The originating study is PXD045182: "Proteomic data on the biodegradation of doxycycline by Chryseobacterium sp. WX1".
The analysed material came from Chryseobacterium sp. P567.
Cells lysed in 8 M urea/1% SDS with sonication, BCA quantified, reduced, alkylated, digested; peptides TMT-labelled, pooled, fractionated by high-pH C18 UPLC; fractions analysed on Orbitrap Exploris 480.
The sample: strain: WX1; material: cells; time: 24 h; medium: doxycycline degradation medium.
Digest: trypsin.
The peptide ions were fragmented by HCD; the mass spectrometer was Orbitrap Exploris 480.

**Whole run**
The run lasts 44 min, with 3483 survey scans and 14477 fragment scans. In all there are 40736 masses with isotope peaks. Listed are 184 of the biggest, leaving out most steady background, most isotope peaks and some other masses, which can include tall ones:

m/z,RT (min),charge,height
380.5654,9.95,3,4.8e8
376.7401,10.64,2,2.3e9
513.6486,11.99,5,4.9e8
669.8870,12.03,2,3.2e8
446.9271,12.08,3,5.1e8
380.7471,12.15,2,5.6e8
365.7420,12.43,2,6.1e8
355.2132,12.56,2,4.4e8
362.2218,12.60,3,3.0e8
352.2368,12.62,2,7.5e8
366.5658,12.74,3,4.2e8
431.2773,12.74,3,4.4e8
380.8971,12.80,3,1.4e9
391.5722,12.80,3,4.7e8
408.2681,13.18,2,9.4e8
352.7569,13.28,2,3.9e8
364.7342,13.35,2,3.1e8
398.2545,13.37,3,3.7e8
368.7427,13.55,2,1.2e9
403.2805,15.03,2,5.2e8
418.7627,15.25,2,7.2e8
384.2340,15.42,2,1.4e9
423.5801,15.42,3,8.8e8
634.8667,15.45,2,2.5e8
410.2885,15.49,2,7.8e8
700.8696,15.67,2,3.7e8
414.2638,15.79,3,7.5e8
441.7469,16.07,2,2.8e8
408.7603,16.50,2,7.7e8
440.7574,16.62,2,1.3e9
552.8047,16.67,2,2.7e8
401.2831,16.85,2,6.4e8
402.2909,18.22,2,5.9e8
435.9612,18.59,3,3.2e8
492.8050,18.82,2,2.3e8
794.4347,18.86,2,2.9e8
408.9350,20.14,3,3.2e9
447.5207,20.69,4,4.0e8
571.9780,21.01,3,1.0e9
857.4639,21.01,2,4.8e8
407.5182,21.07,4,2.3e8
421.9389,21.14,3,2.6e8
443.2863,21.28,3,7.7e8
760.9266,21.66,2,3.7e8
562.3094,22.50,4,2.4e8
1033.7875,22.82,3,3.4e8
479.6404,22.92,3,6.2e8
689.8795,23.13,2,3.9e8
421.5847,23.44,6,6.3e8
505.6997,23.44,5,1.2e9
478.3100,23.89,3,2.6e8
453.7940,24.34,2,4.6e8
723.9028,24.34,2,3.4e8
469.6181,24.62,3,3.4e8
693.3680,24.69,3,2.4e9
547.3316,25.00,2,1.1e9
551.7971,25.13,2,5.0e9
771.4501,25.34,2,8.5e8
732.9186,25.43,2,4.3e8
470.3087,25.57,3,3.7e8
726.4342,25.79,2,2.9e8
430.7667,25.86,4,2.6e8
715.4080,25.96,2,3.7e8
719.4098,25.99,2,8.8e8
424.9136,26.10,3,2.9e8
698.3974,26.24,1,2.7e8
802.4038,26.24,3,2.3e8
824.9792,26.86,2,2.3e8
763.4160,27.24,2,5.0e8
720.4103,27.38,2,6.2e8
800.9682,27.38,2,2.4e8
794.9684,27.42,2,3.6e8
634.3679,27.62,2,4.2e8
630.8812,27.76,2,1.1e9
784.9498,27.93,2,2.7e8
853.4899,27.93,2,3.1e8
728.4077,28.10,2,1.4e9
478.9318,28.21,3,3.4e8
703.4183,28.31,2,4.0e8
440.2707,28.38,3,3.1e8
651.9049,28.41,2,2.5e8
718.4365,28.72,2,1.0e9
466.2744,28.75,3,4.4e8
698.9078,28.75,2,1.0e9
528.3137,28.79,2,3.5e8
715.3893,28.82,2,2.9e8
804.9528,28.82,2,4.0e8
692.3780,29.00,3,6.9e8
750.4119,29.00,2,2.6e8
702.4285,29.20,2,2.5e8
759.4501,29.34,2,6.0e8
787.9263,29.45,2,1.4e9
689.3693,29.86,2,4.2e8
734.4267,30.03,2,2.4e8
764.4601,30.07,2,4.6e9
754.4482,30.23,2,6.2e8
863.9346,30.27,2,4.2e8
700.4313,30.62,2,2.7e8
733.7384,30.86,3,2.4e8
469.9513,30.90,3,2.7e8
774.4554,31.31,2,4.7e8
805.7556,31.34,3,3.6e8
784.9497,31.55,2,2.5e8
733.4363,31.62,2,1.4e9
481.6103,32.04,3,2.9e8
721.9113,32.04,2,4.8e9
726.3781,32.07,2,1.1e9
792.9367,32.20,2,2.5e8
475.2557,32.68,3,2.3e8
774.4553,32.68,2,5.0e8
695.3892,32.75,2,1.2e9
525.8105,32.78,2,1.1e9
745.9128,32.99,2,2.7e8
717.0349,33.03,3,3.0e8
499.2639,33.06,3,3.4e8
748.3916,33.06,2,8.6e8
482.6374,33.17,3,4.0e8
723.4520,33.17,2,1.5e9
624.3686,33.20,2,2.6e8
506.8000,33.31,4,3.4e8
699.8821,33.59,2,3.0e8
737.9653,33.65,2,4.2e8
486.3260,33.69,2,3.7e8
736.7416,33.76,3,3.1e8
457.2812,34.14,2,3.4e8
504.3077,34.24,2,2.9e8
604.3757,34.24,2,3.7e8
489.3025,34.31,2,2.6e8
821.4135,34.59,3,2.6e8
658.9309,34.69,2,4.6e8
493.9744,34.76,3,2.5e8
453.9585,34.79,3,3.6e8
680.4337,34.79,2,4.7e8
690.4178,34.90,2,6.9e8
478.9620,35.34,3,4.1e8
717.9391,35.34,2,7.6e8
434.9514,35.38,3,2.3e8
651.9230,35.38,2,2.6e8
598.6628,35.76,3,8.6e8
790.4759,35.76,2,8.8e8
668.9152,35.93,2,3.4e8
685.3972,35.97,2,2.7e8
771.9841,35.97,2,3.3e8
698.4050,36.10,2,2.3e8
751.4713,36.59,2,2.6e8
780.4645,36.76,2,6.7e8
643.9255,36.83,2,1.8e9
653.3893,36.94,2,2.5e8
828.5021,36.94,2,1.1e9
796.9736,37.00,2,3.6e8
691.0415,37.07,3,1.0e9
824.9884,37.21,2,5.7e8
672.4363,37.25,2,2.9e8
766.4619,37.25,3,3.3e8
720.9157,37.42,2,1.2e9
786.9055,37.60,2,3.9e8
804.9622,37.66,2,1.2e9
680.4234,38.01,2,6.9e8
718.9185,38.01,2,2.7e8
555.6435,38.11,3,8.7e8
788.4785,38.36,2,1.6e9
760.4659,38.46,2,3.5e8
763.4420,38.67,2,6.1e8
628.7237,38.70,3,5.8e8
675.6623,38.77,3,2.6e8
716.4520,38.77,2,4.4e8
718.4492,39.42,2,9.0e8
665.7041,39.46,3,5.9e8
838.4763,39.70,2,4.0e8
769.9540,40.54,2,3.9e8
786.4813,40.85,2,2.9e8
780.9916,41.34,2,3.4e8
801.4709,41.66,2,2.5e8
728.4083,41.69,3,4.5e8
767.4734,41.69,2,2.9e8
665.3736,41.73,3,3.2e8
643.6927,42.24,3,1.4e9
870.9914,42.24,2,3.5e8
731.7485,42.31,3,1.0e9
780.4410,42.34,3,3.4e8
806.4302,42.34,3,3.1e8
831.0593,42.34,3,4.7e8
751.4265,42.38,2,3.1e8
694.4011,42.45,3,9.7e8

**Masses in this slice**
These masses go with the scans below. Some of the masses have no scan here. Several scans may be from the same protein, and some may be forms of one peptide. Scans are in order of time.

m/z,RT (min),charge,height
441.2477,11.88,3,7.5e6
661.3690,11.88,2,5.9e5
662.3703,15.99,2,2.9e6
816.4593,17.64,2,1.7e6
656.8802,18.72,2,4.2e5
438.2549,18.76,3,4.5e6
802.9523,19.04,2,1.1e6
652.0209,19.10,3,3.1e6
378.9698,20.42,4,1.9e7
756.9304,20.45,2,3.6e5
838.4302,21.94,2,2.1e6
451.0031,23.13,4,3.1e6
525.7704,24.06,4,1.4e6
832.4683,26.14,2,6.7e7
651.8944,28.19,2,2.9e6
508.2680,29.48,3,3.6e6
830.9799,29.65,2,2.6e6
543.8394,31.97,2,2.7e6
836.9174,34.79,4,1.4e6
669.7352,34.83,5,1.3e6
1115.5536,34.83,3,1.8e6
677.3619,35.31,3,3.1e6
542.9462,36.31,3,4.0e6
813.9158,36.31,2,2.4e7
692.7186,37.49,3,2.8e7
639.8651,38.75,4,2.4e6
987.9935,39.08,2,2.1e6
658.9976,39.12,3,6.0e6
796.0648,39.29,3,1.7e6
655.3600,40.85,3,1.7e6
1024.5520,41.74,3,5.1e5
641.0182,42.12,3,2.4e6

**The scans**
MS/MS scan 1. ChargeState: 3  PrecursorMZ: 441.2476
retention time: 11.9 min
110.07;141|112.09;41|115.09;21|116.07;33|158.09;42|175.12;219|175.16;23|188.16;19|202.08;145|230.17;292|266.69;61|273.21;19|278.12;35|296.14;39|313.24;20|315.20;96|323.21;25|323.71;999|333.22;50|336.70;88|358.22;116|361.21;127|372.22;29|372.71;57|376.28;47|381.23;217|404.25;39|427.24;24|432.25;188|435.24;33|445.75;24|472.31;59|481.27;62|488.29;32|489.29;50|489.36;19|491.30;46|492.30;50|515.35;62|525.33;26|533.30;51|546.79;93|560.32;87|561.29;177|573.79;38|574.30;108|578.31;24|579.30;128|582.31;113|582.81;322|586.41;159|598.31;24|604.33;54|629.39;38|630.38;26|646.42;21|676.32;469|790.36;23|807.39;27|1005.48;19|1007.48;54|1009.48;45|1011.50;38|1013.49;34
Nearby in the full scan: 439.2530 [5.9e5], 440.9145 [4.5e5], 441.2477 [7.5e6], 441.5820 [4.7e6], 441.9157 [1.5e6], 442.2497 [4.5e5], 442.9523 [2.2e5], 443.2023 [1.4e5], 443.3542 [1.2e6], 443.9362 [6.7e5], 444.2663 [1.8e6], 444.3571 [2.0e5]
What each peak is: 112.09 R-NH3 immonium, 158.09 y1-NH3, 175.12 y1, 230.17 tag ion, 266.69 y2^2, 315.20 y3-NH3^2, 323.71 y3^2, 333.22 a1, 361.21 b1, 372.71 y4-NH3^2, 381.23 y4^2, 404.25 a2, 432.25 b2, 435.24 precursor-H2O^3, 445.75 y5^2, 472.31 internal NK(+229.16), 481.27 y6^2, 515.35 y2-NH3, 533.30 a3, 561.29 b3, 629.39 y3-NH3, 646.42 y3, 676.32 b4, 790.36 b5
Likeliest peptide: (+229.16)-MAEN(+0.98)NK(+229.16)R
Match confidence: 0.99
Competing matches: n/a

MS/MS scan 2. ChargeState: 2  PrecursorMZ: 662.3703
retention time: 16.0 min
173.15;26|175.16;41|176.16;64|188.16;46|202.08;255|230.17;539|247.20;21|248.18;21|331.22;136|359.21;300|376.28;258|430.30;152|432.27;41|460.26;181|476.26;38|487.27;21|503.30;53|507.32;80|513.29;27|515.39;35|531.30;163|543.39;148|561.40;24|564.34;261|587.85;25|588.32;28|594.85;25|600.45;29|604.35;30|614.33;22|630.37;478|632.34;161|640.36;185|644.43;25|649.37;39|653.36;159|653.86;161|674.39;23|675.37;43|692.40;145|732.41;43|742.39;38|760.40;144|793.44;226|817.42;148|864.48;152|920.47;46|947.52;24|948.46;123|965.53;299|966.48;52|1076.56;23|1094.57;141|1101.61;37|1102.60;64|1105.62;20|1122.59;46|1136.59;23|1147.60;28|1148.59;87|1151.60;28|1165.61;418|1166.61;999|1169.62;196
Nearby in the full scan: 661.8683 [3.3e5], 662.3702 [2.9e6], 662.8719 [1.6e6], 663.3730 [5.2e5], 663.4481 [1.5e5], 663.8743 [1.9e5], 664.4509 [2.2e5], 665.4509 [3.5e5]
What each peak is: 230.17 tag ion, 331.22 a1, 359.21 b1, 376.28 y1, 432.27 a2, 460.26 b2, 503.30 a3, 507.32 y2, 513.29 b3-H2O, 531.30 b3, 564.34 y3, 604.35 a4, 614.33 b4-H2O, 632.34 b4, 653.36 precursor-H2O^2, 653.86 precursor-NH3^2, 674.39 y4-H2O, 675.37 y4-NH3, 692.40 y4, 732.41 a5, 742.39 b5-H2O, 760.40 b5, 793.44 y5, 817.42 b6, 864.48 y6, 920.47 a7, 947.52 y7-H2O, 948.46 b7, 965.53 y7
Likeliest peptide: (+229.16)-ETATQGMK(+229.16)
Match confidence: 0.99
Competing matches: n/a

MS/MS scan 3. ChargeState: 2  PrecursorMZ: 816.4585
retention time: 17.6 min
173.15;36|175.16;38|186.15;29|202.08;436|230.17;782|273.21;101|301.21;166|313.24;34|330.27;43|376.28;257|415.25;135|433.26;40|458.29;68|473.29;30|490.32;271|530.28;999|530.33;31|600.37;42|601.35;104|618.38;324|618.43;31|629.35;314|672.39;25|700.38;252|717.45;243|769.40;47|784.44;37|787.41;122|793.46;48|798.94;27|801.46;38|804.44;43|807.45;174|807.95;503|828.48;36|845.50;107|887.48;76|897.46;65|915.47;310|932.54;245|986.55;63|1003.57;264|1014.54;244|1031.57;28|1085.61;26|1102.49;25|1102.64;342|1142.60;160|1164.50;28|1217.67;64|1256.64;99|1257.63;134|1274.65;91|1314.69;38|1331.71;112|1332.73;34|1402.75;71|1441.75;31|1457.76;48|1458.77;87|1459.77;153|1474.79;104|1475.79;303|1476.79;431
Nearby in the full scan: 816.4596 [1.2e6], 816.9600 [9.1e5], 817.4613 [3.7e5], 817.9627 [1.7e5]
What each peak is: 230.17 tag ion, 273.21 a1, 301.21 b1, 376.28 y1, 415.25 b2, 473.29 y2-NH3, 490.32 y2, 530.28 b3, 600.37 y3-H2O, 601.35 y3-NH3, 618.38 y3, 629.35 b4, 672.39 a5, 700.38 b5, 717.45 y4, 769.40 b6-H2O, 787.41 b6, 807.45 precursor-H2O^2, 807.95 precursor-NH3^2, 828.48 y5-NH3, 845.50 y5, 887.48 a7, 897.46 b7-H2O, 915.47 b7, 932.54 y6, 986.55 y7-NH3, 1003.57 y7, 1014.54 b8, 1085.61 y8-NH3, 1102.64 y8, 1142.60 b9, 1217.67 y9, 1256.64 b10, 1314.69 y10-NH3, 1331.71 y10
Likeliest peptide: (+229.16)-ANDVASQVQNK(+229.16)
Match confidence: 0.99
Competing matches: n/a

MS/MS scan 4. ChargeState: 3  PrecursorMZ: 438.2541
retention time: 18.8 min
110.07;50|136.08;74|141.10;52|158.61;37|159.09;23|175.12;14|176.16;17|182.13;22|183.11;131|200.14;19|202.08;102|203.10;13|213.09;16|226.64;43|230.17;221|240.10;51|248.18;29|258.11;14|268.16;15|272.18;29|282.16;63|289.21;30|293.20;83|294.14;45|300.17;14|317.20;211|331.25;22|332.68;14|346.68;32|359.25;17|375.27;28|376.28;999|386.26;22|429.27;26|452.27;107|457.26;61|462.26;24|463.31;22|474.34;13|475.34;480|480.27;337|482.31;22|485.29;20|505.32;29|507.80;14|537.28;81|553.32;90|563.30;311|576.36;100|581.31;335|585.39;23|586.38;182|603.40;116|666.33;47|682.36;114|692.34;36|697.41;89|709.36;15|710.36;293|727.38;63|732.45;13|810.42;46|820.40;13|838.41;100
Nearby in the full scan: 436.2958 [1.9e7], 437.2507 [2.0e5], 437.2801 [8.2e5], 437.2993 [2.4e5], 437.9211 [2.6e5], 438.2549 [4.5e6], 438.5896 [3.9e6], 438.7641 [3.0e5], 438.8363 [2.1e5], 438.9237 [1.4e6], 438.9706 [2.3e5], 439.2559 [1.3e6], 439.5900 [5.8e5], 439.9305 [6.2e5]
What each peak is: 136.08 Y immonium, 230.17 tag ion, 240.10 internal EQ-H2O, 258.11 internal EQ, 289.21 a1, 317.20 b1, 359.25 y1-NH3, 376.28 y1, 452.27 a2, 462.26 b2-H2O, 475.34 y2, 480.27 b2, 553.32 a3, 563.30 b3-H2O, 581.31 b3, 585.39 y3-H2O, 586.38 y3-NH3, 603.40 y3, 682.36 a4, 692.34 b4-H2O, 710.36 b4, 732.45 y4, 810.42 a5, 820.40 b5-H2O, 838.41 b5
Likeliest peptide: (+229.16)-SYTEQVK(+229.16)
Match confidence: 0.95
Competing matches: n/a

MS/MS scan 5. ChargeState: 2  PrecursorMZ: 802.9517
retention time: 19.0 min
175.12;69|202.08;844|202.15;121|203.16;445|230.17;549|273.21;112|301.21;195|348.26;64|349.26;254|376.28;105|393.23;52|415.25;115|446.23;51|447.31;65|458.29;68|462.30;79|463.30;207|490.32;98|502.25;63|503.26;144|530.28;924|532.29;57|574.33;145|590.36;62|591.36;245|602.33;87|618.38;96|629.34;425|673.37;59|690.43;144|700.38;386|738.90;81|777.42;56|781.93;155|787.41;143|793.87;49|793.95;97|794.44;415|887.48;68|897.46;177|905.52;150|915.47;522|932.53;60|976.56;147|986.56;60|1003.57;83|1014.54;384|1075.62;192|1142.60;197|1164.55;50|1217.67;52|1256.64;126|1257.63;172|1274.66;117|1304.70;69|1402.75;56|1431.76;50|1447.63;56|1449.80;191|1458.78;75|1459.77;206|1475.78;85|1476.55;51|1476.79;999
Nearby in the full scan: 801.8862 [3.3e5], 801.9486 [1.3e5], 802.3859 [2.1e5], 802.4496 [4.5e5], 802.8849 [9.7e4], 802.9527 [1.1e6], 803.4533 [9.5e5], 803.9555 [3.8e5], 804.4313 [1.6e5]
What each peak is: 230.17 tag ion, 273.21 a1, 301.21 b1, 376.28 y1, 415.25 b2, 463.30 y2, 530.28 b3, 574.33 y3-NH3, 591.36 y3, 629.34 b4, 690.43 y4, 700.38 b5, 787.41 b6, 793.95 precursor-H2O^2, 794.44 precursor-NH3^2, 887.48 a7, 897.46 b7-H2O, 905.52 y6, 915.47 b7, 976.56 y7, 1014.54 b8, 1075.62 y8, 1142.60 b9, 1304.70 y10
Likeliest peptide: (+229.16)-ANDVASQVQSK(+229.16)
Match confidence: 0.99
Competing matches: n/a

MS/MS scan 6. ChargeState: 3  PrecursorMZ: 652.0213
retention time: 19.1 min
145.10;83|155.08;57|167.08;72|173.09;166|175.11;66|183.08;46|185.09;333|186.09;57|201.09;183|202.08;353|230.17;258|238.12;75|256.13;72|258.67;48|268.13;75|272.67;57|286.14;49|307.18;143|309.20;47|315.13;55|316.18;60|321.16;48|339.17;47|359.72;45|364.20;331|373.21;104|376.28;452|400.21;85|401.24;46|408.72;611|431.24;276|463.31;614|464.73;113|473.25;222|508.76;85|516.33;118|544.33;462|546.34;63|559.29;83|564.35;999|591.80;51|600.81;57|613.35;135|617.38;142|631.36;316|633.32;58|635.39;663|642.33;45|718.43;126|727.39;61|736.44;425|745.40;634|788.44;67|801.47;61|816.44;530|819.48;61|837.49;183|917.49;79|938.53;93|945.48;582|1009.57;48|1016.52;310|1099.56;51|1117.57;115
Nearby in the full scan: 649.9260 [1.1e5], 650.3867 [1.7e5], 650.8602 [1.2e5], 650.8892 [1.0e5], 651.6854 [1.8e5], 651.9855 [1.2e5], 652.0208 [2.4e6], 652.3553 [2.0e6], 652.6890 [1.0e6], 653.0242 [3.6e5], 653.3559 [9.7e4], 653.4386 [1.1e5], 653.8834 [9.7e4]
What each peak is: 145.10 internal AT-CO, 155.08 internal AT-H2O, 173.09 internal AT, 183.08 internal AE-H2O, 186.09 internal NA, 201.09 internal AE, 230.17 tag ion, 309.20 y4-H2O^2, 315.13 internal NAE, 359.72 y5-H2O^2, 376.28 y1, 431.24 b2, 463.31 y2, 516.33 a3, 544.33 b3, 546.34 y3-H2O, 564.35 y3, 613.35 b4-H2O, 617.38 y4-H2O, 631.36 b4, 635.39 y4, 718.43 y5-H2O, 727.39 b5-H2O, 736.44 y5, 745.40 b5, 788.44 a6, 816.44 b6, 819.48 y6-H2O, 837.49 y6, 917.49 a7, 938.53 y7, 945.48 b7, 1009.57 y8, 1016.52 b8, 1099.56 b9-H2O, 1117.57 b9
Likeliest peptide: (+229.16)-SNISNAEATTTATSK(+229.16)
Match confidence: 0.99
Competing matches: n/a

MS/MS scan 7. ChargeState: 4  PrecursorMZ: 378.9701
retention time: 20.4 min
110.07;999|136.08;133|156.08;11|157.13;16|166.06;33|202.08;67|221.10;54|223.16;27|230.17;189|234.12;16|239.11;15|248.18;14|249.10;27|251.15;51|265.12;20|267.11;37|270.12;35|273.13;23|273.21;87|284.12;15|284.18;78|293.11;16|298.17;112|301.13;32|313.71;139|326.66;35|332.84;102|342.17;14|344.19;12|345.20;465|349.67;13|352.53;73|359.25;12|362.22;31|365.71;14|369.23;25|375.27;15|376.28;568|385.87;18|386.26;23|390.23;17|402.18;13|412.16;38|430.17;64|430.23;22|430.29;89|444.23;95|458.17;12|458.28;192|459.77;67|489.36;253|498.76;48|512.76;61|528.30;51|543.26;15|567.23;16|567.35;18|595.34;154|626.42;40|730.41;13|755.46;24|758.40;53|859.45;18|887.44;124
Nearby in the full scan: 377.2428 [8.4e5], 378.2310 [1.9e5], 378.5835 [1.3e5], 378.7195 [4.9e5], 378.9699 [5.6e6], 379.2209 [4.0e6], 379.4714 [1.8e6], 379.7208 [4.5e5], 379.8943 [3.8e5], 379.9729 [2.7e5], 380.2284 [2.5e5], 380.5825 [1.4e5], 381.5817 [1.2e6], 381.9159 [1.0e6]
What each peak is: 110.07 H immonium, 136.08 Y immonium, 223.16 internal IH-CO, 230.17 tag ion, 239.11 internal EH-CO, 249.10 internal EH-H2O, 251.15 internal IH, 265.12 internal YE-CO, 267.11 internal EH, 273.13 internal HY-CO, 293.11 internal YE, 298.17 b3^2, 301.13 internal HY, 313.71 y3^2, 342.17 b6^3, 345.20 b1, 352.53 y6^3, 359.25 y1-NH3, 369.23 y4-H2O^2, 376.28 y1, 390.23 y7^3, 412.16 internal HYE-H2O, 430.17 internal HYE, 430.29 a2, 444.23 b5^2, 458.28 b2, 459.77 y5^2, 489.36 y2, 512.76 b6^2, 528.30 y6^2, 543.26 internal IHYE, 567.23 internal HYEH, 567.35 a3, 595.34 b3, 626.42 y3, 730.41 a4, 755.46 y4, 758.40 b4, 859.45 a5, 887.44 b5
Likeliest peptide: (+229.16)-DIHYEHLK(+229.16)
Match confidence: 0.99
Competing matches: n/a

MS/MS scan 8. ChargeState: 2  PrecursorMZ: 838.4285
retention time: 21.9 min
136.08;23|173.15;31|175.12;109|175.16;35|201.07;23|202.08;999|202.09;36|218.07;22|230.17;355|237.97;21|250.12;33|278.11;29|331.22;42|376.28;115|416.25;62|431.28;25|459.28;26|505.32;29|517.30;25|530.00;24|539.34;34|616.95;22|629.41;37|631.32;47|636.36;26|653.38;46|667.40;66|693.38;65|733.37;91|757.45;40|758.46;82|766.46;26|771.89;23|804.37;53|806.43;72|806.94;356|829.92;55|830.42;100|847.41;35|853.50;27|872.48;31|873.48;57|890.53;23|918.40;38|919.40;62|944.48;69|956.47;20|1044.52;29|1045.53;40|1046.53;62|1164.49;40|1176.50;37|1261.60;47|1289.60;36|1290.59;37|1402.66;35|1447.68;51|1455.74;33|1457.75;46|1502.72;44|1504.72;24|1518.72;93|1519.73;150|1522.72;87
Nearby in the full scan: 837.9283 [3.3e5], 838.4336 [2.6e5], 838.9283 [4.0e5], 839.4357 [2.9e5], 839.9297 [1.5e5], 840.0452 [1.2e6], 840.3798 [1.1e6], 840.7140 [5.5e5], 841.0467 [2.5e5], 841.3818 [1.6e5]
What each peak is: 175.12 y1, 230.17 tag ion, 331.22 b1, 431.28 a3, 459.28 b3, 631.32 b5, 757.45 y6, 758.46 y6 13C, 872.48 y7, 873.48 y7 13C, 918.40 b8, 919.40 b8 13C, 1044.52 y9, 1045.53 y9 13C
Likeliest peptide: (+229.16)-TGAGDGDDEQIIVR as its M+1 isotope
Match confidence: 0.70
Competing matches: n/a

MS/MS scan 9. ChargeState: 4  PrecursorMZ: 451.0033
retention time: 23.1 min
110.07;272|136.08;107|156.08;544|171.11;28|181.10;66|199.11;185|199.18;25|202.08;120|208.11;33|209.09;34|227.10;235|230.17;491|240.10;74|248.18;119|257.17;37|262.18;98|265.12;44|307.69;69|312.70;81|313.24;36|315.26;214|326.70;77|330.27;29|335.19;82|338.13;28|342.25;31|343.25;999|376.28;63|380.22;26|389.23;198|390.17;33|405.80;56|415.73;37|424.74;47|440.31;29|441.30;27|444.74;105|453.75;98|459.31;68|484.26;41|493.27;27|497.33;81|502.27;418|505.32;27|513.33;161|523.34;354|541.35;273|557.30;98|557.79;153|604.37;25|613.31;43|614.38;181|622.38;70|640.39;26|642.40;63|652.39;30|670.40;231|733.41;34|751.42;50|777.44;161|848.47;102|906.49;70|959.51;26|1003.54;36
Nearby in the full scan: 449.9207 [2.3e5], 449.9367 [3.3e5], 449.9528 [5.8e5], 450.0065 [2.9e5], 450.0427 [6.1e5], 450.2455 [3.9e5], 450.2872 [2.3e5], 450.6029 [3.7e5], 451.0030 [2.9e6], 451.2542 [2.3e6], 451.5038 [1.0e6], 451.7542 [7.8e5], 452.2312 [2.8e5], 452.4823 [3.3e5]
What each peak is: 110.07 H immonium, 136.08 Y immonium, 156.08 y1, 171.11 internal PT-CO, 181.10 internal PT-H2O, 199.11 internal PT, 209.09 internal PE-H2O, 227.10 internal PE, 230.17 tag ion, 257.17 y2^2, 265.12 internal YT, 307.69 y3^2, 315.26 a1, 335.19 y6^3, 343.25 b1, 380.22 y4-H2O^2, 389.23 y4^2, 390.17 internal PEY, 440.31 b2, 441.30 internal TK(+229.16)-H2O, 444.74 y5-H2O^2, 453.75 y5^2, 459.31 internal TK(+229.16), 493.27 y6-H2O^2, 502.27 y6^2, 513.33 y2, 523.34 b3-H2O, 541.35 b3, 557.30 y7-H2O^2, 557.79 y7-NH3^2, 604.37 internal YTK(+229.16)-H2O, 614.38 y3, 622.38 internal YTK(+229.16), 642.40 a4, 652.39 b4-H2O, 670.40 b4, 751.42 internal EYTK(+229.16), 777.44 y4, 848.47 internal PEYTK(+229.16), 906.49 y5, 1003.54 y6
Likeliest peptide: (+229.16)-IPTEQPEYTK(+229.16)H
Match confidence: 0.60
Competing matches: (+229.16)-LPTEQPEYTK(+229.16)H 0.35
The I/L forms fit the peaks equally well.

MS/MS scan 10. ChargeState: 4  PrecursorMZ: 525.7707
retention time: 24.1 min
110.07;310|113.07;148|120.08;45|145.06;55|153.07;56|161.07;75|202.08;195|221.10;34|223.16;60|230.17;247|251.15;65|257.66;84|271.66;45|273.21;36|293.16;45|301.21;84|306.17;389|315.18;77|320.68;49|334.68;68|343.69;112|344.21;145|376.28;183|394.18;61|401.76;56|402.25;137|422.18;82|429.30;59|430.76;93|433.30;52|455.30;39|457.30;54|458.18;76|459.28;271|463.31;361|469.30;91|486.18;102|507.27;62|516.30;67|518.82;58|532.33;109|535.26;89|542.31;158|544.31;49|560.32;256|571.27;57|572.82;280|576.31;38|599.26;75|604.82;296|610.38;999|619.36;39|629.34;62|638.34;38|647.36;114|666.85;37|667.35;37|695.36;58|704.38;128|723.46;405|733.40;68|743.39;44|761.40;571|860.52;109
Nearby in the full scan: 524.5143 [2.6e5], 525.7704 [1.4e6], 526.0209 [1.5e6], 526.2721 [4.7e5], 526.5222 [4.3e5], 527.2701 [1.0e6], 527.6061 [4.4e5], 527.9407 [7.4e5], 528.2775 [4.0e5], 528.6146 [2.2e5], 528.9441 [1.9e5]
What each peak is: 110.07 H immonium, 120.08 F immonium, 145.06 internal SG, 223.16 y2-H2O^2, 230.17 tag ion, 251.15 internal HI, 273.21 a1, 301.21 b1, 376.28 y1, 402.25 b2, 430.76 y5^2, 459.28 b3, 463.31 y2, 532.33 a4, 542.31 b4-H2O, 544.31 y8-CH4SO^2, 560.32 b4, 572.82 y9-CH4SO^2, 576.31 y8^2, 604.82 y9^2, 610.38 y3, 619.36 a5, 629.34 b5-H2O, 647.36 b5, 704.38 b6, 723.46 y4, 733.40 a7, 743.39 b7-H2O, 761.40 b7, 860.52 y5
Likeliest peptide: (+229.16)-ATGTSGGMGGSM(+15.99)HIFSK(+229.16)
Match confidence: 0.98
Competing matches: n/a

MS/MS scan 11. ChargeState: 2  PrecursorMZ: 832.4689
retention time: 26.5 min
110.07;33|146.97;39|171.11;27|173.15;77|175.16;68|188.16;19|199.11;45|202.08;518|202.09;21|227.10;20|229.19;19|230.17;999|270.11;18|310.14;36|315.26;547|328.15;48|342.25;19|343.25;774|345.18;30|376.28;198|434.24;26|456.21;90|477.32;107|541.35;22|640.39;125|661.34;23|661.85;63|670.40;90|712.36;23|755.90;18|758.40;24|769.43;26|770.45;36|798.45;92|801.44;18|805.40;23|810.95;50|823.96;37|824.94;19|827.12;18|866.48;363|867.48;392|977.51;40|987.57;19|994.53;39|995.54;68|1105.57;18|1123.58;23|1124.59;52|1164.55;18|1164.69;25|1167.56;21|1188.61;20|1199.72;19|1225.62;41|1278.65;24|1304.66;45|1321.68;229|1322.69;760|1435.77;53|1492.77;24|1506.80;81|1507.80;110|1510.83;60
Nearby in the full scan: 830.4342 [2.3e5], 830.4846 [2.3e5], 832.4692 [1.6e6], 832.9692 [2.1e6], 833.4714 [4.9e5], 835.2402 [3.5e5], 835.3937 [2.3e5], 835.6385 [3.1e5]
What each peak is: 230.17 tag ion, 310.14 internal PTE-H2O, 315.26 a1, 328.15 internal PTE, 343.25 b1, 376.28 y1, 456.21 internal PTEQ, 477.32 y2, 541.35 b3, 640.39 y3, 661.34 y9^2, 670.40 b4, 769.43 y4, 798.45 b5, 823.96 precursor-NH3^2, 866.48 y5, 867.48 y5 13C, 977.51 y6-NH3, 994.53 y6, 1105.57 y7-H2O, 1123.58 y7, 1304.66 y9-NH3, 1321.68 y9
Likeliest peptide: (+229.16)-IPTEQPEYTK(+229.16)
Match confidence: 0.60
Competing matches: (+229.16)-LPTEQPEYTK(+229.16) 0.35
The I/L forms fit the peaks equally well.

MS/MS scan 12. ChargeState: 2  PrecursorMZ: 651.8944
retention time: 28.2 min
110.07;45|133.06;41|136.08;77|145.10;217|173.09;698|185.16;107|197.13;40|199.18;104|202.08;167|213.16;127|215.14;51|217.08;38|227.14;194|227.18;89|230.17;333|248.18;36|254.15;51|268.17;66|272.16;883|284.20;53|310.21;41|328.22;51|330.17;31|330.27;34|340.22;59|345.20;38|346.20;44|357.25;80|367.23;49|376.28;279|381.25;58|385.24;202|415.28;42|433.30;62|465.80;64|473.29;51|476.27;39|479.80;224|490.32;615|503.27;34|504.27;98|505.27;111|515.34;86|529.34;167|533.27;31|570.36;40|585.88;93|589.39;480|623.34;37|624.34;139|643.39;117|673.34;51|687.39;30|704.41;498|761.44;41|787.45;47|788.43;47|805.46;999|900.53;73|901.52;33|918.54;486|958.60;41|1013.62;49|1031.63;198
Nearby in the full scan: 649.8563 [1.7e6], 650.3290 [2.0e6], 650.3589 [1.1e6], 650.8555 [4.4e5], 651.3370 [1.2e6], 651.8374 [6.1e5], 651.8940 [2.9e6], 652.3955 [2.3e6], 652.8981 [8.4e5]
What each peak is: 145.10 a2, 173.09 b2, 185.16 internal VL-CO, 197.13 internal LT-H2O, 199.18 internal LL-CO, 213.16 internal VL, 215.14 internal LT, 217.08 internal TD, 227.18 internal LL, 230.17 tag ion, 254.15 b3-H2O, 272.16 b3, 284.20 internal AVL, 310.21 internal LLT-H2O, 328.22 internal LLT, 330.17 internal LTD, 357.25 a4, 367.23 b4-H2O, 376.28 y1, 385.24 b4, 473.29 y2-NH3, 490.32 y2, 589.39 y3, 687.39 y4-NH3, 704.41 y4, 787.45 y5-H2O, 788.43 y5-NH3, 805.46 y5, 900.53 y6-H2O, 901.52 y6-NH3, 918.54 y6, 1013.62 y7-H2O, 1031.63 y7
Likeliest peptide: TAVLLTDVNK(+229.16)
Match confidence: 0.99
Competing matches: n/a

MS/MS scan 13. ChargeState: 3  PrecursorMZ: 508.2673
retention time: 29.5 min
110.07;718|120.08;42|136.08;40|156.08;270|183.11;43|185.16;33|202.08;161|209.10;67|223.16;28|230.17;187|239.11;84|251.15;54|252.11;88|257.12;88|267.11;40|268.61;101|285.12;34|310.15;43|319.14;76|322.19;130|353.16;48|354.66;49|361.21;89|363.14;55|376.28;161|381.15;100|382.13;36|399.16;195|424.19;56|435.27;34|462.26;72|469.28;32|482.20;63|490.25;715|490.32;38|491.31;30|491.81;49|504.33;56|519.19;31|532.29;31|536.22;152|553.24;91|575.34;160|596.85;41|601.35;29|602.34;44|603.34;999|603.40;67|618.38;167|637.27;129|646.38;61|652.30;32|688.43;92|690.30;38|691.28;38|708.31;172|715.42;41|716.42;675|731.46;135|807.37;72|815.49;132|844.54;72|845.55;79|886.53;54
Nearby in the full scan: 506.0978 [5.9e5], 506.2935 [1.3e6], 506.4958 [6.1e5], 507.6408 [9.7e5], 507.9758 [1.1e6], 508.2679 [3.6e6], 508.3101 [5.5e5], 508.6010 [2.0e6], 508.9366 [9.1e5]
What each peak is: 110.07 H immonium, 156.08 y1, 230.17 tag ion, 239.11 internal TH, 252.11 internal HN, 267.11 y2-H2O, 268.61 y4^2, 285.12 y2, 310.15 internal ATH, 319.14 y5^2, 353.16 internal THN, 354.66 y6^2, 361.21 b1, 381.15 y3-H2O, 382.13 y3-NH3, 399.16 y3, 424.19 internal ATHN, 462.26 a2, 482.20 internal THNE, 490.25 b2, 519.19 y4-NH3, 536.22 y4, 575.34 a3, 603.34 b3, 637.27 y5, 688.43 a4, 690.30 y6-H2O, 691.28 y6-NH3, 708.31 y6, 716.42 b4, 807.37 y7, 815.49 b5, 886.53 b6
Likeliest peptide: (+229.16)-MELLVATHNEH
Match confidence: 0.99
Competing matches: n/a

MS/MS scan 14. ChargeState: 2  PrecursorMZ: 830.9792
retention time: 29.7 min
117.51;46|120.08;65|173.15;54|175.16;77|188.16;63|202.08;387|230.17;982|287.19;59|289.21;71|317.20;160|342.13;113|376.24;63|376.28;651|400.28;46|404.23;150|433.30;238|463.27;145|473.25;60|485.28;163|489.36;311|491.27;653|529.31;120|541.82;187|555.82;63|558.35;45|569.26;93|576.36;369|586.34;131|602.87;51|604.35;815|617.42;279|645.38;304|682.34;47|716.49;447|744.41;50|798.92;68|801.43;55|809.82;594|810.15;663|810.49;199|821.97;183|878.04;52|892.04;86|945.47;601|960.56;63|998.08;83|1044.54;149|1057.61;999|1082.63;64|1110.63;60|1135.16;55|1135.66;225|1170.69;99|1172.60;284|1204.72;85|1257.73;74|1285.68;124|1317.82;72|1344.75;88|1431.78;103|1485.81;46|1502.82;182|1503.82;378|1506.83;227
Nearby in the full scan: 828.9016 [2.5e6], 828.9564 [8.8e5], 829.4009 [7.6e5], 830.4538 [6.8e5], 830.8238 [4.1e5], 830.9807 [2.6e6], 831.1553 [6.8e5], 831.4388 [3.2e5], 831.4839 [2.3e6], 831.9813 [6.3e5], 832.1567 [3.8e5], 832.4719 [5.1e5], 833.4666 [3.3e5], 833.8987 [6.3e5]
What each peak is: 230.17 tag ion, 289.21 a1, 317.20 b1, 342.13 internal PED, 376.24 a2, 376.28 y1, 404.23 b2, 463.27 a3, 473.25 b3-H2O, 489.36 y2, 491.27 b3, 569.26 internal PEDVQ, 576.36 a4, 586.34 b4-H2O, 604.35 b4, 617.42 y3, 682.34 internal PEDVQI, 716.49 y4, 821.97 precursor-H2O^2, 945.47 b7, 960.56 y6, 1044.54 b8, 1057.61 y7, 1170.69 y8, 1172.60 b9, 1257.73 y9, 1285.68 b10, 1344.75 y10
Likeliest peptide: (+229.16)-SSSLPEDVQIK(+229.16)
Match confidence: 0.99
Competing matches: n/a

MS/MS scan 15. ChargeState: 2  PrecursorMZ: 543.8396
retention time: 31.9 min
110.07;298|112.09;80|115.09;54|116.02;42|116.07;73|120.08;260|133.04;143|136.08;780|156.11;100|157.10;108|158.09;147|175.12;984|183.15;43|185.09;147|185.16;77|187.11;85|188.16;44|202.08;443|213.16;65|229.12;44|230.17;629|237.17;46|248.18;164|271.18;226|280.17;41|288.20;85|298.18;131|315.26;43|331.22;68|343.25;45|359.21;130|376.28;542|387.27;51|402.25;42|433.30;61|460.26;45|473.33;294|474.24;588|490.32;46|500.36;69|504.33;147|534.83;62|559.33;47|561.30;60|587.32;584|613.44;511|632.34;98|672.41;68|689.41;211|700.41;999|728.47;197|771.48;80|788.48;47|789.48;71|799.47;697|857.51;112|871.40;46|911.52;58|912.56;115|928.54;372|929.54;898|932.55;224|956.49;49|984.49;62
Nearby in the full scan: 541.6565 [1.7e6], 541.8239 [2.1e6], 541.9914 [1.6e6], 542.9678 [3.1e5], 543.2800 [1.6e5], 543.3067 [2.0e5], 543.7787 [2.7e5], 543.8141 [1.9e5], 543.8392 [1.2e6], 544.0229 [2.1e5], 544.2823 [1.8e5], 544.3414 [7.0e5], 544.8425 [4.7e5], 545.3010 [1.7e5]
What each peak is: 112.09 R-NH3 immonium, 158.09 y1-NH3, 175.12 y1, 185.16 internal LV-CO, 213.16 internal LV, 229.12 internal DI, 230.17 tag ion, 271.18 y2-NH3, 288.20 y2, 331.22 a1, 359.21 b1, 387.27 y3, 474.24 b2, 500.36 y4, 534.83 precursor-H2O^2, 559.33 a3, 587.32 b3, 613.44 y5, 672.41 a4, 700.41 b4, 728.47 y6, 771.48 a5, 799.47 b5, 912.56 b6
Likeliest peptide: (+229.16)-EDILVIR
Match confidence: 0.99
Competing matches: n/a

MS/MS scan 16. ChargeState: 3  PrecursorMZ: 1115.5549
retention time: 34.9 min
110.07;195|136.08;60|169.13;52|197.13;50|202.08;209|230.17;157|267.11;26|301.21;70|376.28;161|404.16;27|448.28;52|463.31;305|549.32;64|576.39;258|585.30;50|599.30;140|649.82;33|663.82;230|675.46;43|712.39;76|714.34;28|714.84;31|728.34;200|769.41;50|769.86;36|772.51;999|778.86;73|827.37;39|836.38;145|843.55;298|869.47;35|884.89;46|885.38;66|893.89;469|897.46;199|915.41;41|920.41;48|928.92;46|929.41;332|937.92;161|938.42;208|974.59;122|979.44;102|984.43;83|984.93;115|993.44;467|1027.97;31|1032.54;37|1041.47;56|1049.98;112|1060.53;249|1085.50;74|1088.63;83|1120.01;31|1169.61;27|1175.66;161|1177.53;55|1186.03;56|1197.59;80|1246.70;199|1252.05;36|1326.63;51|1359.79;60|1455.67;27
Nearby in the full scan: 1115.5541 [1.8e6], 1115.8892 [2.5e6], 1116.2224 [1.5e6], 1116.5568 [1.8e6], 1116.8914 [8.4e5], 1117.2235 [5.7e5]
What each peak is: 110.07 H immonium, 136.08 Y immonium, 169.13 internal PV-CO, 197.13 internal PV, 230.17 tag ion, 267.11 internal HE, 301.21 b1, 376.28 y1, 404.16 internal ASNM, 448.28 b2, 463.31 y2, 549.32 b3, 576.39 y3, 599.30 b8^2, 663.82 b9^2, 675.46 y4, 712.39 b4, 728.34 b10^2, 769.41 b5, 769.86 b11-H2O^2, 772.51 y5, 778.86 b11^2, 827.37 b12-H2O^2, 836.38 b12^2, 843.55 y6, 869.47 a6, 884.89 b13-H2O^2, 885.38 b13-NH3^2, 893.89 b13^2, 897.46 b6, 920.41 b14-H2O^2, 929.41 b14^2, 974.59 y7, 984.43 b15-H2O^2, 984.93 b15-NH3^2, 993.44 b15^2, 1032.54 a7, 1041.47 b16-NH3^2, 1049.98 b16^2, 1060.53 b7, 1085.50 b17^2, 1088.63 y8, 1120.01 b18-H2O^2, 1175.66 y9, 1177.53 b19-NH3^2, 1186.03 b19^2, 1197.59 b8, 1246.70 y10, 1326.63 b9, 1359.79 y11, 1455.67 b10
Likeliest peptide: (+229.16)-AFTYGQYHEETDDAQIASNMAPVISK(+229.16)
Match confidence: 0.99
Competing matches: n/a

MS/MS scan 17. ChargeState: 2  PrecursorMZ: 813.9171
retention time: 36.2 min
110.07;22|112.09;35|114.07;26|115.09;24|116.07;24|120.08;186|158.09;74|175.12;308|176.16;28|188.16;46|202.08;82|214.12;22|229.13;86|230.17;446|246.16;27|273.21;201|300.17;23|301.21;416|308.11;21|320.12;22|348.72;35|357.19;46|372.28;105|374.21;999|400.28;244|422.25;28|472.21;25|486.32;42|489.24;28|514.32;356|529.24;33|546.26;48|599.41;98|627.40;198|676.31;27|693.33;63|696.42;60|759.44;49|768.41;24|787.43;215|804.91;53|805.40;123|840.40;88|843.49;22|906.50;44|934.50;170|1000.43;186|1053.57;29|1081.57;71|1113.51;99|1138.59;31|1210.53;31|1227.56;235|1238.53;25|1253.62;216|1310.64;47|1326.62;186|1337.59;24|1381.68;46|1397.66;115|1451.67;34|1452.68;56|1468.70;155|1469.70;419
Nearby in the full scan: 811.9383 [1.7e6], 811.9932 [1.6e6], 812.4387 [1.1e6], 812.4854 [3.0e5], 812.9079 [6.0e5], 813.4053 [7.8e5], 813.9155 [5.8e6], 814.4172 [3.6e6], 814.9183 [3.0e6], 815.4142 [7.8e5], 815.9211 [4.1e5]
What each peak is: 112.09 R-NH3 immonium, 120.08 F immonium, 158.09 y1-NH3, 175.12 y1, 214.12 internal VN, 229.13 y2-NH3, 230.17 tag ion, 246.16 y2, 273.21 a1, 300.17 y3-NH3, 301.21 b1, 308.11 internal C(+57.02)F, 320.12 internal FGD, 357.19 y4-NH3, 372.28 a2, 374.21 y4, 400.28 b2, 472.21 y5-NH3, 486.32 a3, 489.24 y5, 514.32 b3, 529.24 y6-NH3, 546.26 y6, 599.41 a4, 627.40 b4, 676.31 y7-NH3, 693.33 y7, 759.44 a5, 787.43 b5, 804.91 precursor-H2O^2, 805.40 precursor-NH3^2, 840.40 y8, 906.50 a6, 934.50 b6, 1000.43 y9, 1053.57 a7, 1081.57 b7, 1113.51 y10, 1138.59 b8, 1210.53 y11-NH3, 1227.56 y11, 1253.62 b9, 1310.64 b10, 1326.62 y12, 1381.68 b11
Likeliest peptide: (+229.16)-AVNIC(+57.02)FFGDGAAR
Match confidence: 0.99
Competing matches: n/a

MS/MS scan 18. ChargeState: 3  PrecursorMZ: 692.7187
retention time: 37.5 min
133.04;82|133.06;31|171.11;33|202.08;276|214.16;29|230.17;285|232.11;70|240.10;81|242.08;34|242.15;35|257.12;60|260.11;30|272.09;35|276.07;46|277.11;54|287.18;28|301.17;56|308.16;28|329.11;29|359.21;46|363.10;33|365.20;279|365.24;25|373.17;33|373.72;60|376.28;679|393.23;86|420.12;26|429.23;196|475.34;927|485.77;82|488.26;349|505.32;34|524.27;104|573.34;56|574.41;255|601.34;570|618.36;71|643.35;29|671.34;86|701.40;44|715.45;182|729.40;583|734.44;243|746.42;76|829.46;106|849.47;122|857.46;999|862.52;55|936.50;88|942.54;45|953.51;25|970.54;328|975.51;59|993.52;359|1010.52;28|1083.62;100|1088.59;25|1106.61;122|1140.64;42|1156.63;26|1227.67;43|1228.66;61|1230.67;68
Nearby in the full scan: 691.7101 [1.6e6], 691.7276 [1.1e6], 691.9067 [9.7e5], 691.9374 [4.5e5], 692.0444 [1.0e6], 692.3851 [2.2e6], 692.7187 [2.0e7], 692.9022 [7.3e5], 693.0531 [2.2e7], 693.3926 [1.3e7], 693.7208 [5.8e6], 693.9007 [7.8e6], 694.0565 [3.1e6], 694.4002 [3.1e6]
What each peak is: 133.04 C(cam) immonium, 171.11 internal LG, 214.16 internal IQ-CO, 230.17 tag ion, 232.11 internal C(+57.02)V-CO, 242.15 internal IQ, 257.12 internal QQ, 260.11 internal C(+57.02)V, 276.07 internal DC(+57.02), 359.21 b1, 363.10 internal SDC(+57.02), 373.17 internal LGSD, 376.28 y1, 420.12 internal GSDC(+57.02), 475.34 y2, 488.26 b2, 573.34 a3, 574.41 y3, 601.34 b3, 701.40 a4, 729.40 b4, 734.44 y4, 829.46 a5, 849.47 y5, 857.46 b5, 936.50 y6, 942.54 a6, 953.51 b6-NH3, 970.54 b6, 975.51 y7-H2O, 993.52 y7, 1083.62 b7, 1088.59 y8-H2O, 1106.61 y8, 1140.64 b8, 1227.67 b9, 1228.66 b9 13C
Likeliest peptide: (+229.16)-EEIQQILGSDC(+57.02)VVK(+229.16)
Match confidence: 0.99
Competing matches: n/a
Looks chimeric with: (+229.16)-YMFPLEK(+229.16) (2+), giving 505.32 y2, 524.27 b2, 671.34 b3, 715.45 y4, 862.52 y5, 1010.52 b6

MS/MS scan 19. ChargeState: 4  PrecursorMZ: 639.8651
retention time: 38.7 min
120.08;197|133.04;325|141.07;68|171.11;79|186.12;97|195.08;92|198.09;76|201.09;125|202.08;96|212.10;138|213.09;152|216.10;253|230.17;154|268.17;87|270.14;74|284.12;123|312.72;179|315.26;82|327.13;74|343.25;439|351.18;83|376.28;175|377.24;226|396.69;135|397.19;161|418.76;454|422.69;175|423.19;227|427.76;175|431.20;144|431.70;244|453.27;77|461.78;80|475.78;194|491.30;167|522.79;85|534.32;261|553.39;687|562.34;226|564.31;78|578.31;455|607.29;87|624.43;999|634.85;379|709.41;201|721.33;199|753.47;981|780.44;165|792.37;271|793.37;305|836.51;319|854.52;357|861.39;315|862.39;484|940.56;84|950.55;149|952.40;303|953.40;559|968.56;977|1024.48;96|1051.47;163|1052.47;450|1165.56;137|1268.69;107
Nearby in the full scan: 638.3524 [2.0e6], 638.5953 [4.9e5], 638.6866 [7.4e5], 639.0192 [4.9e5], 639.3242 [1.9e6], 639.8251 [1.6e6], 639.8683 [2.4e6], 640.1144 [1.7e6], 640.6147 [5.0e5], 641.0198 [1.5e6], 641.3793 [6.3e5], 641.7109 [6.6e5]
What each peak is: 120.08 F immonium, 230.17 tag ion, 351.18 b5^2, 376.28 y1, 475.78 y7^2, 491.30 y2, 562.34 y3, 578.31 b10^2, 634.85 b11^2, 709.41 y4, 780.44 y5, 950.55 y7, 1268.69 b11
Likeliest peptide: (+229.16)-YGGHGIVGGQIPLGAGIAFADK(+229.16)
Match confidence: 0.90
Competing matches: n/a

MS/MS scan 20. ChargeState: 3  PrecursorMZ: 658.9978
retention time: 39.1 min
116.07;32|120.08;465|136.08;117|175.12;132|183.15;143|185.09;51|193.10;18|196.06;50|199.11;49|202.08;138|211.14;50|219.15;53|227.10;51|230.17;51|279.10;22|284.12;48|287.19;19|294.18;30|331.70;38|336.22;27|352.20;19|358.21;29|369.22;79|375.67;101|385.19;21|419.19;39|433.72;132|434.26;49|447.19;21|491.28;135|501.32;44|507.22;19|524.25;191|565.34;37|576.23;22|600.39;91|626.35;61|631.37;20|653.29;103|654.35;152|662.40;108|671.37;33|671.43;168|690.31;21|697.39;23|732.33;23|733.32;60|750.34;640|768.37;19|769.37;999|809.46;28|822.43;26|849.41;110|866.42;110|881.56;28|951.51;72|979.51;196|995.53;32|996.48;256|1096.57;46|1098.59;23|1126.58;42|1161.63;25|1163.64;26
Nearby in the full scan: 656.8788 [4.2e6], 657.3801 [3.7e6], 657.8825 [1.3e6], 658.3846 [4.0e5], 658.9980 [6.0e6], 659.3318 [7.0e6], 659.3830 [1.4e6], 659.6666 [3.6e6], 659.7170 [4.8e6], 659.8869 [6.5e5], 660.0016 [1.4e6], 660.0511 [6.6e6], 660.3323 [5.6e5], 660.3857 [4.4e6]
What each peak is: 120.08 F immonium, 136.08 Y immonium, 175.12 y1, 183.15 internal PI-CO, 199.11 internal PE-CO, 211.14 internal PI, 227.10 internal PE, 230.17 tag ion, 279.10 internal YD, 284.12 internal PEG, 287.19 b1, 358.21 internal PIF, 375.67 y6^2, 434.26 b2, 447.19 internal PEGY, 491.28 b3, 507.22 y4-NH3, 524.25 y4, 576.23 internal PEGYE, 626.35 a4, 653.29 y5, 654.35 b4, 732.33 y6-H2O, 733.32 y6-NH3, 750.34 y6, 769.37 b5, 849.41 y7, 866.42 b6, 951.51 a7, 979.51 b7, 996.48 y8, 1098.59 a8, 1126.58 b8
Likeliest peptide: (+229.16)-GFGYDPIFVPEGYER
Match confidence: 0.99
Competing matches: n/a

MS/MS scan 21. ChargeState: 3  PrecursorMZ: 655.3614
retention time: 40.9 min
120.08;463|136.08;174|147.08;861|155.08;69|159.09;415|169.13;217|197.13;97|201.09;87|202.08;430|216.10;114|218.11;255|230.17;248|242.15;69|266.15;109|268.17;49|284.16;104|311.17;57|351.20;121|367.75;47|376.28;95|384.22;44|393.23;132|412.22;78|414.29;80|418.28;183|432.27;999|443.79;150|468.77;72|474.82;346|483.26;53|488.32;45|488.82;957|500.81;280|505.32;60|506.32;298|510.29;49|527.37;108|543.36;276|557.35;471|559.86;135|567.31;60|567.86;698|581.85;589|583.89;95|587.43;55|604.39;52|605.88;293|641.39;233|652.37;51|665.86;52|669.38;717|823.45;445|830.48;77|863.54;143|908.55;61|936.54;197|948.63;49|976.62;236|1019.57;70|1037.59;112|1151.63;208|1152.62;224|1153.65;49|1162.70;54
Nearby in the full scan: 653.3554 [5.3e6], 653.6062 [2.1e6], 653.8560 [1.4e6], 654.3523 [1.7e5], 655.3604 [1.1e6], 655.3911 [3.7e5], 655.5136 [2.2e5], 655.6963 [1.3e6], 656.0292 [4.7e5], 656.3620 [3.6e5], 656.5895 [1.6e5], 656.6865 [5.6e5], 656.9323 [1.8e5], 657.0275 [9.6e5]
What each peak is: 136.08 Y immonium, 147.08 y1, 201.09 y2-NH3, 216.10 internal SAG, 218.11 y2, 230.17 tag ion, 242.15 internal AGI, 266.15 internal PVS-H2O, 268.17 internal PGL, 284.16 internal PVS, 311.17 internal NPV, 384.22 y4-H2O, 393.23 b1, 412.22 internal TNPV, 483.26 internal PGLTN, 506.32 b2, 641.39 a3, 669.38 b3, 823.45 b5, 908.55 a6, 936.54 b6, 1019.57 b7-H2O, 1037.59 b7, 1151.63 b8, 1152.62 b8 13C
Likeliest peptide: (+229.16)-YLYPGLTNPVSAGIAAQ
Match confidence: 0.99
Competing matches: n/a

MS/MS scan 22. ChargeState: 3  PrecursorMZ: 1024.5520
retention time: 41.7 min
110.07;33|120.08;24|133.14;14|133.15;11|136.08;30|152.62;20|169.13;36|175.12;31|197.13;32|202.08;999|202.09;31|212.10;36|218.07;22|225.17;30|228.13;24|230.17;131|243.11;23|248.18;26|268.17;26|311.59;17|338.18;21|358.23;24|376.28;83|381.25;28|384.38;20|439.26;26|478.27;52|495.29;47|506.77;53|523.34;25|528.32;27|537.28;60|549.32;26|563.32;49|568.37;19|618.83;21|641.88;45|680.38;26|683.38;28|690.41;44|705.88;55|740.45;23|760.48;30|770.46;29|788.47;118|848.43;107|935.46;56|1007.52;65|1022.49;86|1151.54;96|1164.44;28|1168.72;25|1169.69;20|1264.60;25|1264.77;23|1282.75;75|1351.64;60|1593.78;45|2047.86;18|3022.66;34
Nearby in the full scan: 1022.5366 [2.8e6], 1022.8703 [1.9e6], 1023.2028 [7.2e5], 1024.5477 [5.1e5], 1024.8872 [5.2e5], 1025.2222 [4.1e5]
What each peak is: 136.08 Y immonium, 175.12 y1, 230.17 tag ion, 268.17 internal PGI, 338.18 y2, 381.25 internal PGII, 439.26 internal PVLE, 495.29 internal PGIIN, 528.32 b8^2, 537.28 y4, 641.88 b10^2, 690.41 b11^2, 760.48 a5, 770.46 b5-H2O, 788.47 b5, 848.43 y7, 935.46 y8, 1022.49 y9, 1151.54 y10, 1168.72 b9, 1264.60 y11, 1282.75 b10, 1351.64 y12, 1593.78 y14
Likeliest peptide: ETSLK(+229.16)PGIINPVLESIESSPVDQAYR
Match confidence: 0.99
Competing matches: n/a

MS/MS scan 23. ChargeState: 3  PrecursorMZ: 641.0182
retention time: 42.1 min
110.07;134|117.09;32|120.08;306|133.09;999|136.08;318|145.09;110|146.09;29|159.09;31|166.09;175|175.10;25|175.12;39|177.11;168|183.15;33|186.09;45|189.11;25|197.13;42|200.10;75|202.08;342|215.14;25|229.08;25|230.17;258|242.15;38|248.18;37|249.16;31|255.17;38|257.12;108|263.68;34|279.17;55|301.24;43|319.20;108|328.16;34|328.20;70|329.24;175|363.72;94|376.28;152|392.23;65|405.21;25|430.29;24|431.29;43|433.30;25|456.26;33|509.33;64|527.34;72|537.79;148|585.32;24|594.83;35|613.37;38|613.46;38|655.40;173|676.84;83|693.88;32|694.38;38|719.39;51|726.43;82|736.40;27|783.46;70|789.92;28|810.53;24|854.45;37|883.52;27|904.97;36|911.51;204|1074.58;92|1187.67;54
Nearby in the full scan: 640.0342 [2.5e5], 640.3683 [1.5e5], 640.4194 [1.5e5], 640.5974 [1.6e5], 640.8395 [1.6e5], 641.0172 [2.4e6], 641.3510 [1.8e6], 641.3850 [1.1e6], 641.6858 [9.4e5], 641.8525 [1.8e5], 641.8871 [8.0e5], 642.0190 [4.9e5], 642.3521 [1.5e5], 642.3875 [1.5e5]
What each peak is: 120.08 F immonium, 136.08 Y immonium, 166.09 y1, 200.10 internal AGA, 230.17 tag ion, 257.12 internal QAG, 279.17 y2, 301.24 a1, 328.16 internal QAGA, 329.24 b1, 405.21 internal QYL, 509.33 b3-H2O, 527.34 b3, 655.40 b4, 726.43 b5, 783.46 b6, 883.52 a7, 911.51 b7, 1074.58 b8, 1187.67 b9
Likeliest peptide: (+229.16)-VPTQAGQYLQAGAQLF
Match confidence: 0.99
Competing matches: n/a

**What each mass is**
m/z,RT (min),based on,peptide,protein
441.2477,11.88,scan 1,(+229.16)-MAEN(+0.98)NK(+229.16)R,VWA domain-containing protein (A0A411DND8)
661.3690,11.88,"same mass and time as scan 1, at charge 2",(+229.16)-MAEN(+0.98)NK(+229.16)R,VWA domain-containing protein (A0A411DND8)
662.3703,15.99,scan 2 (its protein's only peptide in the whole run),(+229.16)-ETATQGMK(+229.16),cobB (rests on one peptide)
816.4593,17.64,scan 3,(+229.16)-ANDVASQVQNK(+229.16),YtxH domain-containing protein (A0A1Z3W0W3)
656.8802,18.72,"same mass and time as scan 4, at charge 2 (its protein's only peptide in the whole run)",(+229.16)-SYTEQVK(+229.16),FkbM family methyltransferase (A0AAD0YZX0) (rests on one peptide)
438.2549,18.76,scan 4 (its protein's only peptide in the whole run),(+229.16)-SYTEQVK(+229.16),FkbM family methyltransferase (A0AAD0YZX0) (rests on one peptide)
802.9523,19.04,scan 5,(+229.16)-ANDVASQVQSK(+229.16),a variant or close relative of YtxH domain-containing protein (A0A1Z3W0W3)
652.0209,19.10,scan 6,(+229.16)-SNISNAEATTTATSK(+229.16),HlyD family secretion protein (A0A411DIT9)
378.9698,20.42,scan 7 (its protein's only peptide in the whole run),(+229.16)-DIHYEHLK(+229.16),DNA 3'-5' helicase (A0A411DSE8) (rests on one peptide)
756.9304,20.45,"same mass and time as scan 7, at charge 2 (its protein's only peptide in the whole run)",(+229.16)-DIHYEHLK(+229.16),DNA 3'-5' helicase (A0A411DSE8) (rests on one peptide)
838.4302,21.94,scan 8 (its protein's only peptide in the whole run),(+229.16)-TGAGDGDDEQIIVR as its M+1 isotope (uncertain),"TerD family protein (A0A411DJW9), if the peptide is right (rests on one peptide)"
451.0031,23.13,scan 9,(+229.16)-IPTEQPEYTK(+229.16)H (I or L uncertain),VWA domain-containing protein (A0A411DND8)
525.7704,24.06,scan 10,(+229.16)-ATGTSGGMGGSM(+15.99)HIFSK(+229.16),pdhA
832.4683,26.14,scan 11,(+229.16)-IPTEQPEYTK(+229.16) (I or L uncertain),VWA domain-containing protein (A0A411DND8)
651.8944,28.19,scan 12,TAVLLTDVNK(+229.16),a variant or close relative of VWA domain-containing protein (A0A411DND8)
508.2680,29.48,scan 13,(+229.16)-MELLVATHNEH,rdgB
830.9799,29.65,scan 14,(+229.16)-SSSLPEDVQIK(+229.16),mnmG
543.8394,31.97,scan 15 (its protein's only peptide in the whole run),(+229.16)-EDILVIR,Polysaccharide export protein (A0A411DJR2) (rests on one peptide)
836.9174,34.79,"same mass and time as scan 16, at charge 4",(+229.16)-AFTYGQYHEETDDAQIASNMAPVISK(+229.16),HlyD family secretion protein (A0A411DIT9)
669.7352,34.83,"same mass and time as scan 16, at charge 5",(+229.16)-AFTYGQYHEETDDAQIASNMAPVISK(+229.16),HlyD family secretion protein (A0A411DIT9)
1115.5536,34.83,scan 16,(+229.16)-AFTYGQYHEETDDAQIASNMAPVISK(+229.16),HlyD family secretion protein (A0A411DIT9)
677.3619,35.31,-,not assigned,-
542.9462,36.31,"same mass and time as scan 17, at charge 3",(+229.16)-AVNIC(+57.02)FFGDGAAR,pdhA
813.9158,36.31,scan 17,(+229.16)-AVNIC(+57.02)FFGDGAAR,pdhA
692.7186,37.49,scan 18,(+229.16)-EEIQQILGSDC(+57.02)VVK(+229.16),rdgB
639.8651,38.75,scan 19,(+229.16)-YGGHGIVGGQIPLGAGIAFADK(+229.16),pdhA
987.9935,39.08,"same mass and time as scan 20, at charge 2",(+229.16)-GFGYDPIFVPEGYER,rdgB
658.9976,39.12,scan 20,(+229.16)-GFGYDPIFVPEGYER,rdgB
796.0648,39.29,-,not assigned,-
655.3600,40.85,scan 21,(+229.16)-YLYPGLTNPVSAGIAAQ,VWA domain-containing protein (A0A411DND8)
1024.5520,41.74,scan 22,ETSLK(+229.16)PGIINPVLESIESSPVDQAYR,mnmG
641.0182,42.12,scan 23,(+229.16)-VPTQAGQYLQAGAQLF,HlyD family secretion protein (A0A411DIT9)

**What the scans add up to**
- Scans 1, 9, 11, 12 and 21: 5 peptides of VWA domain-containing protein (EU348_11680, A0A411DND8, Chryseobacterium indologenes) or of its close relatives.
- Scans 3 and 5: 2 peptides of YtxH domain-containing protein (EG352_04570, A0A1Z3W0W3, Chryseobacterium indologenes) or of its close relatives.
- Scans 6, 16 and 23: 3 peptides of HlyD family secretion protein (EU348_03475, A0A411DIT9, Chryseobacterium indologenes). These scans cover residues 37-62, 108-122 and 248-263 of its 367 residues.
- Scans 10, 17 and 19: 3 peptides of Pyruvate dehydrogenase E1 component subunit alpha (pdhA, A0A411DTJ5, Chryseobacterium indologenes). These scans cover residues 91-107, 112-133 and 139-151 of its 333 residues.
- Scans 13, 18 and 20: 3 peptides of dITP/XTP pyrophosphatase (rdgB, A0A411DTY2, Chryseobacterium indologenes). These scans cover residues 3-13, 16-29 and 148-162 of its 193 residues.
- Scans 14 and 22: 2 peptides of tRNA uridine 5-carboxymethylaminomethyl modification enzyme MnmG (mnmG, A0A411DS71, Chryseobacterium indologenes). These scans cover residues 311-321 and 480-505 of its 620 residues.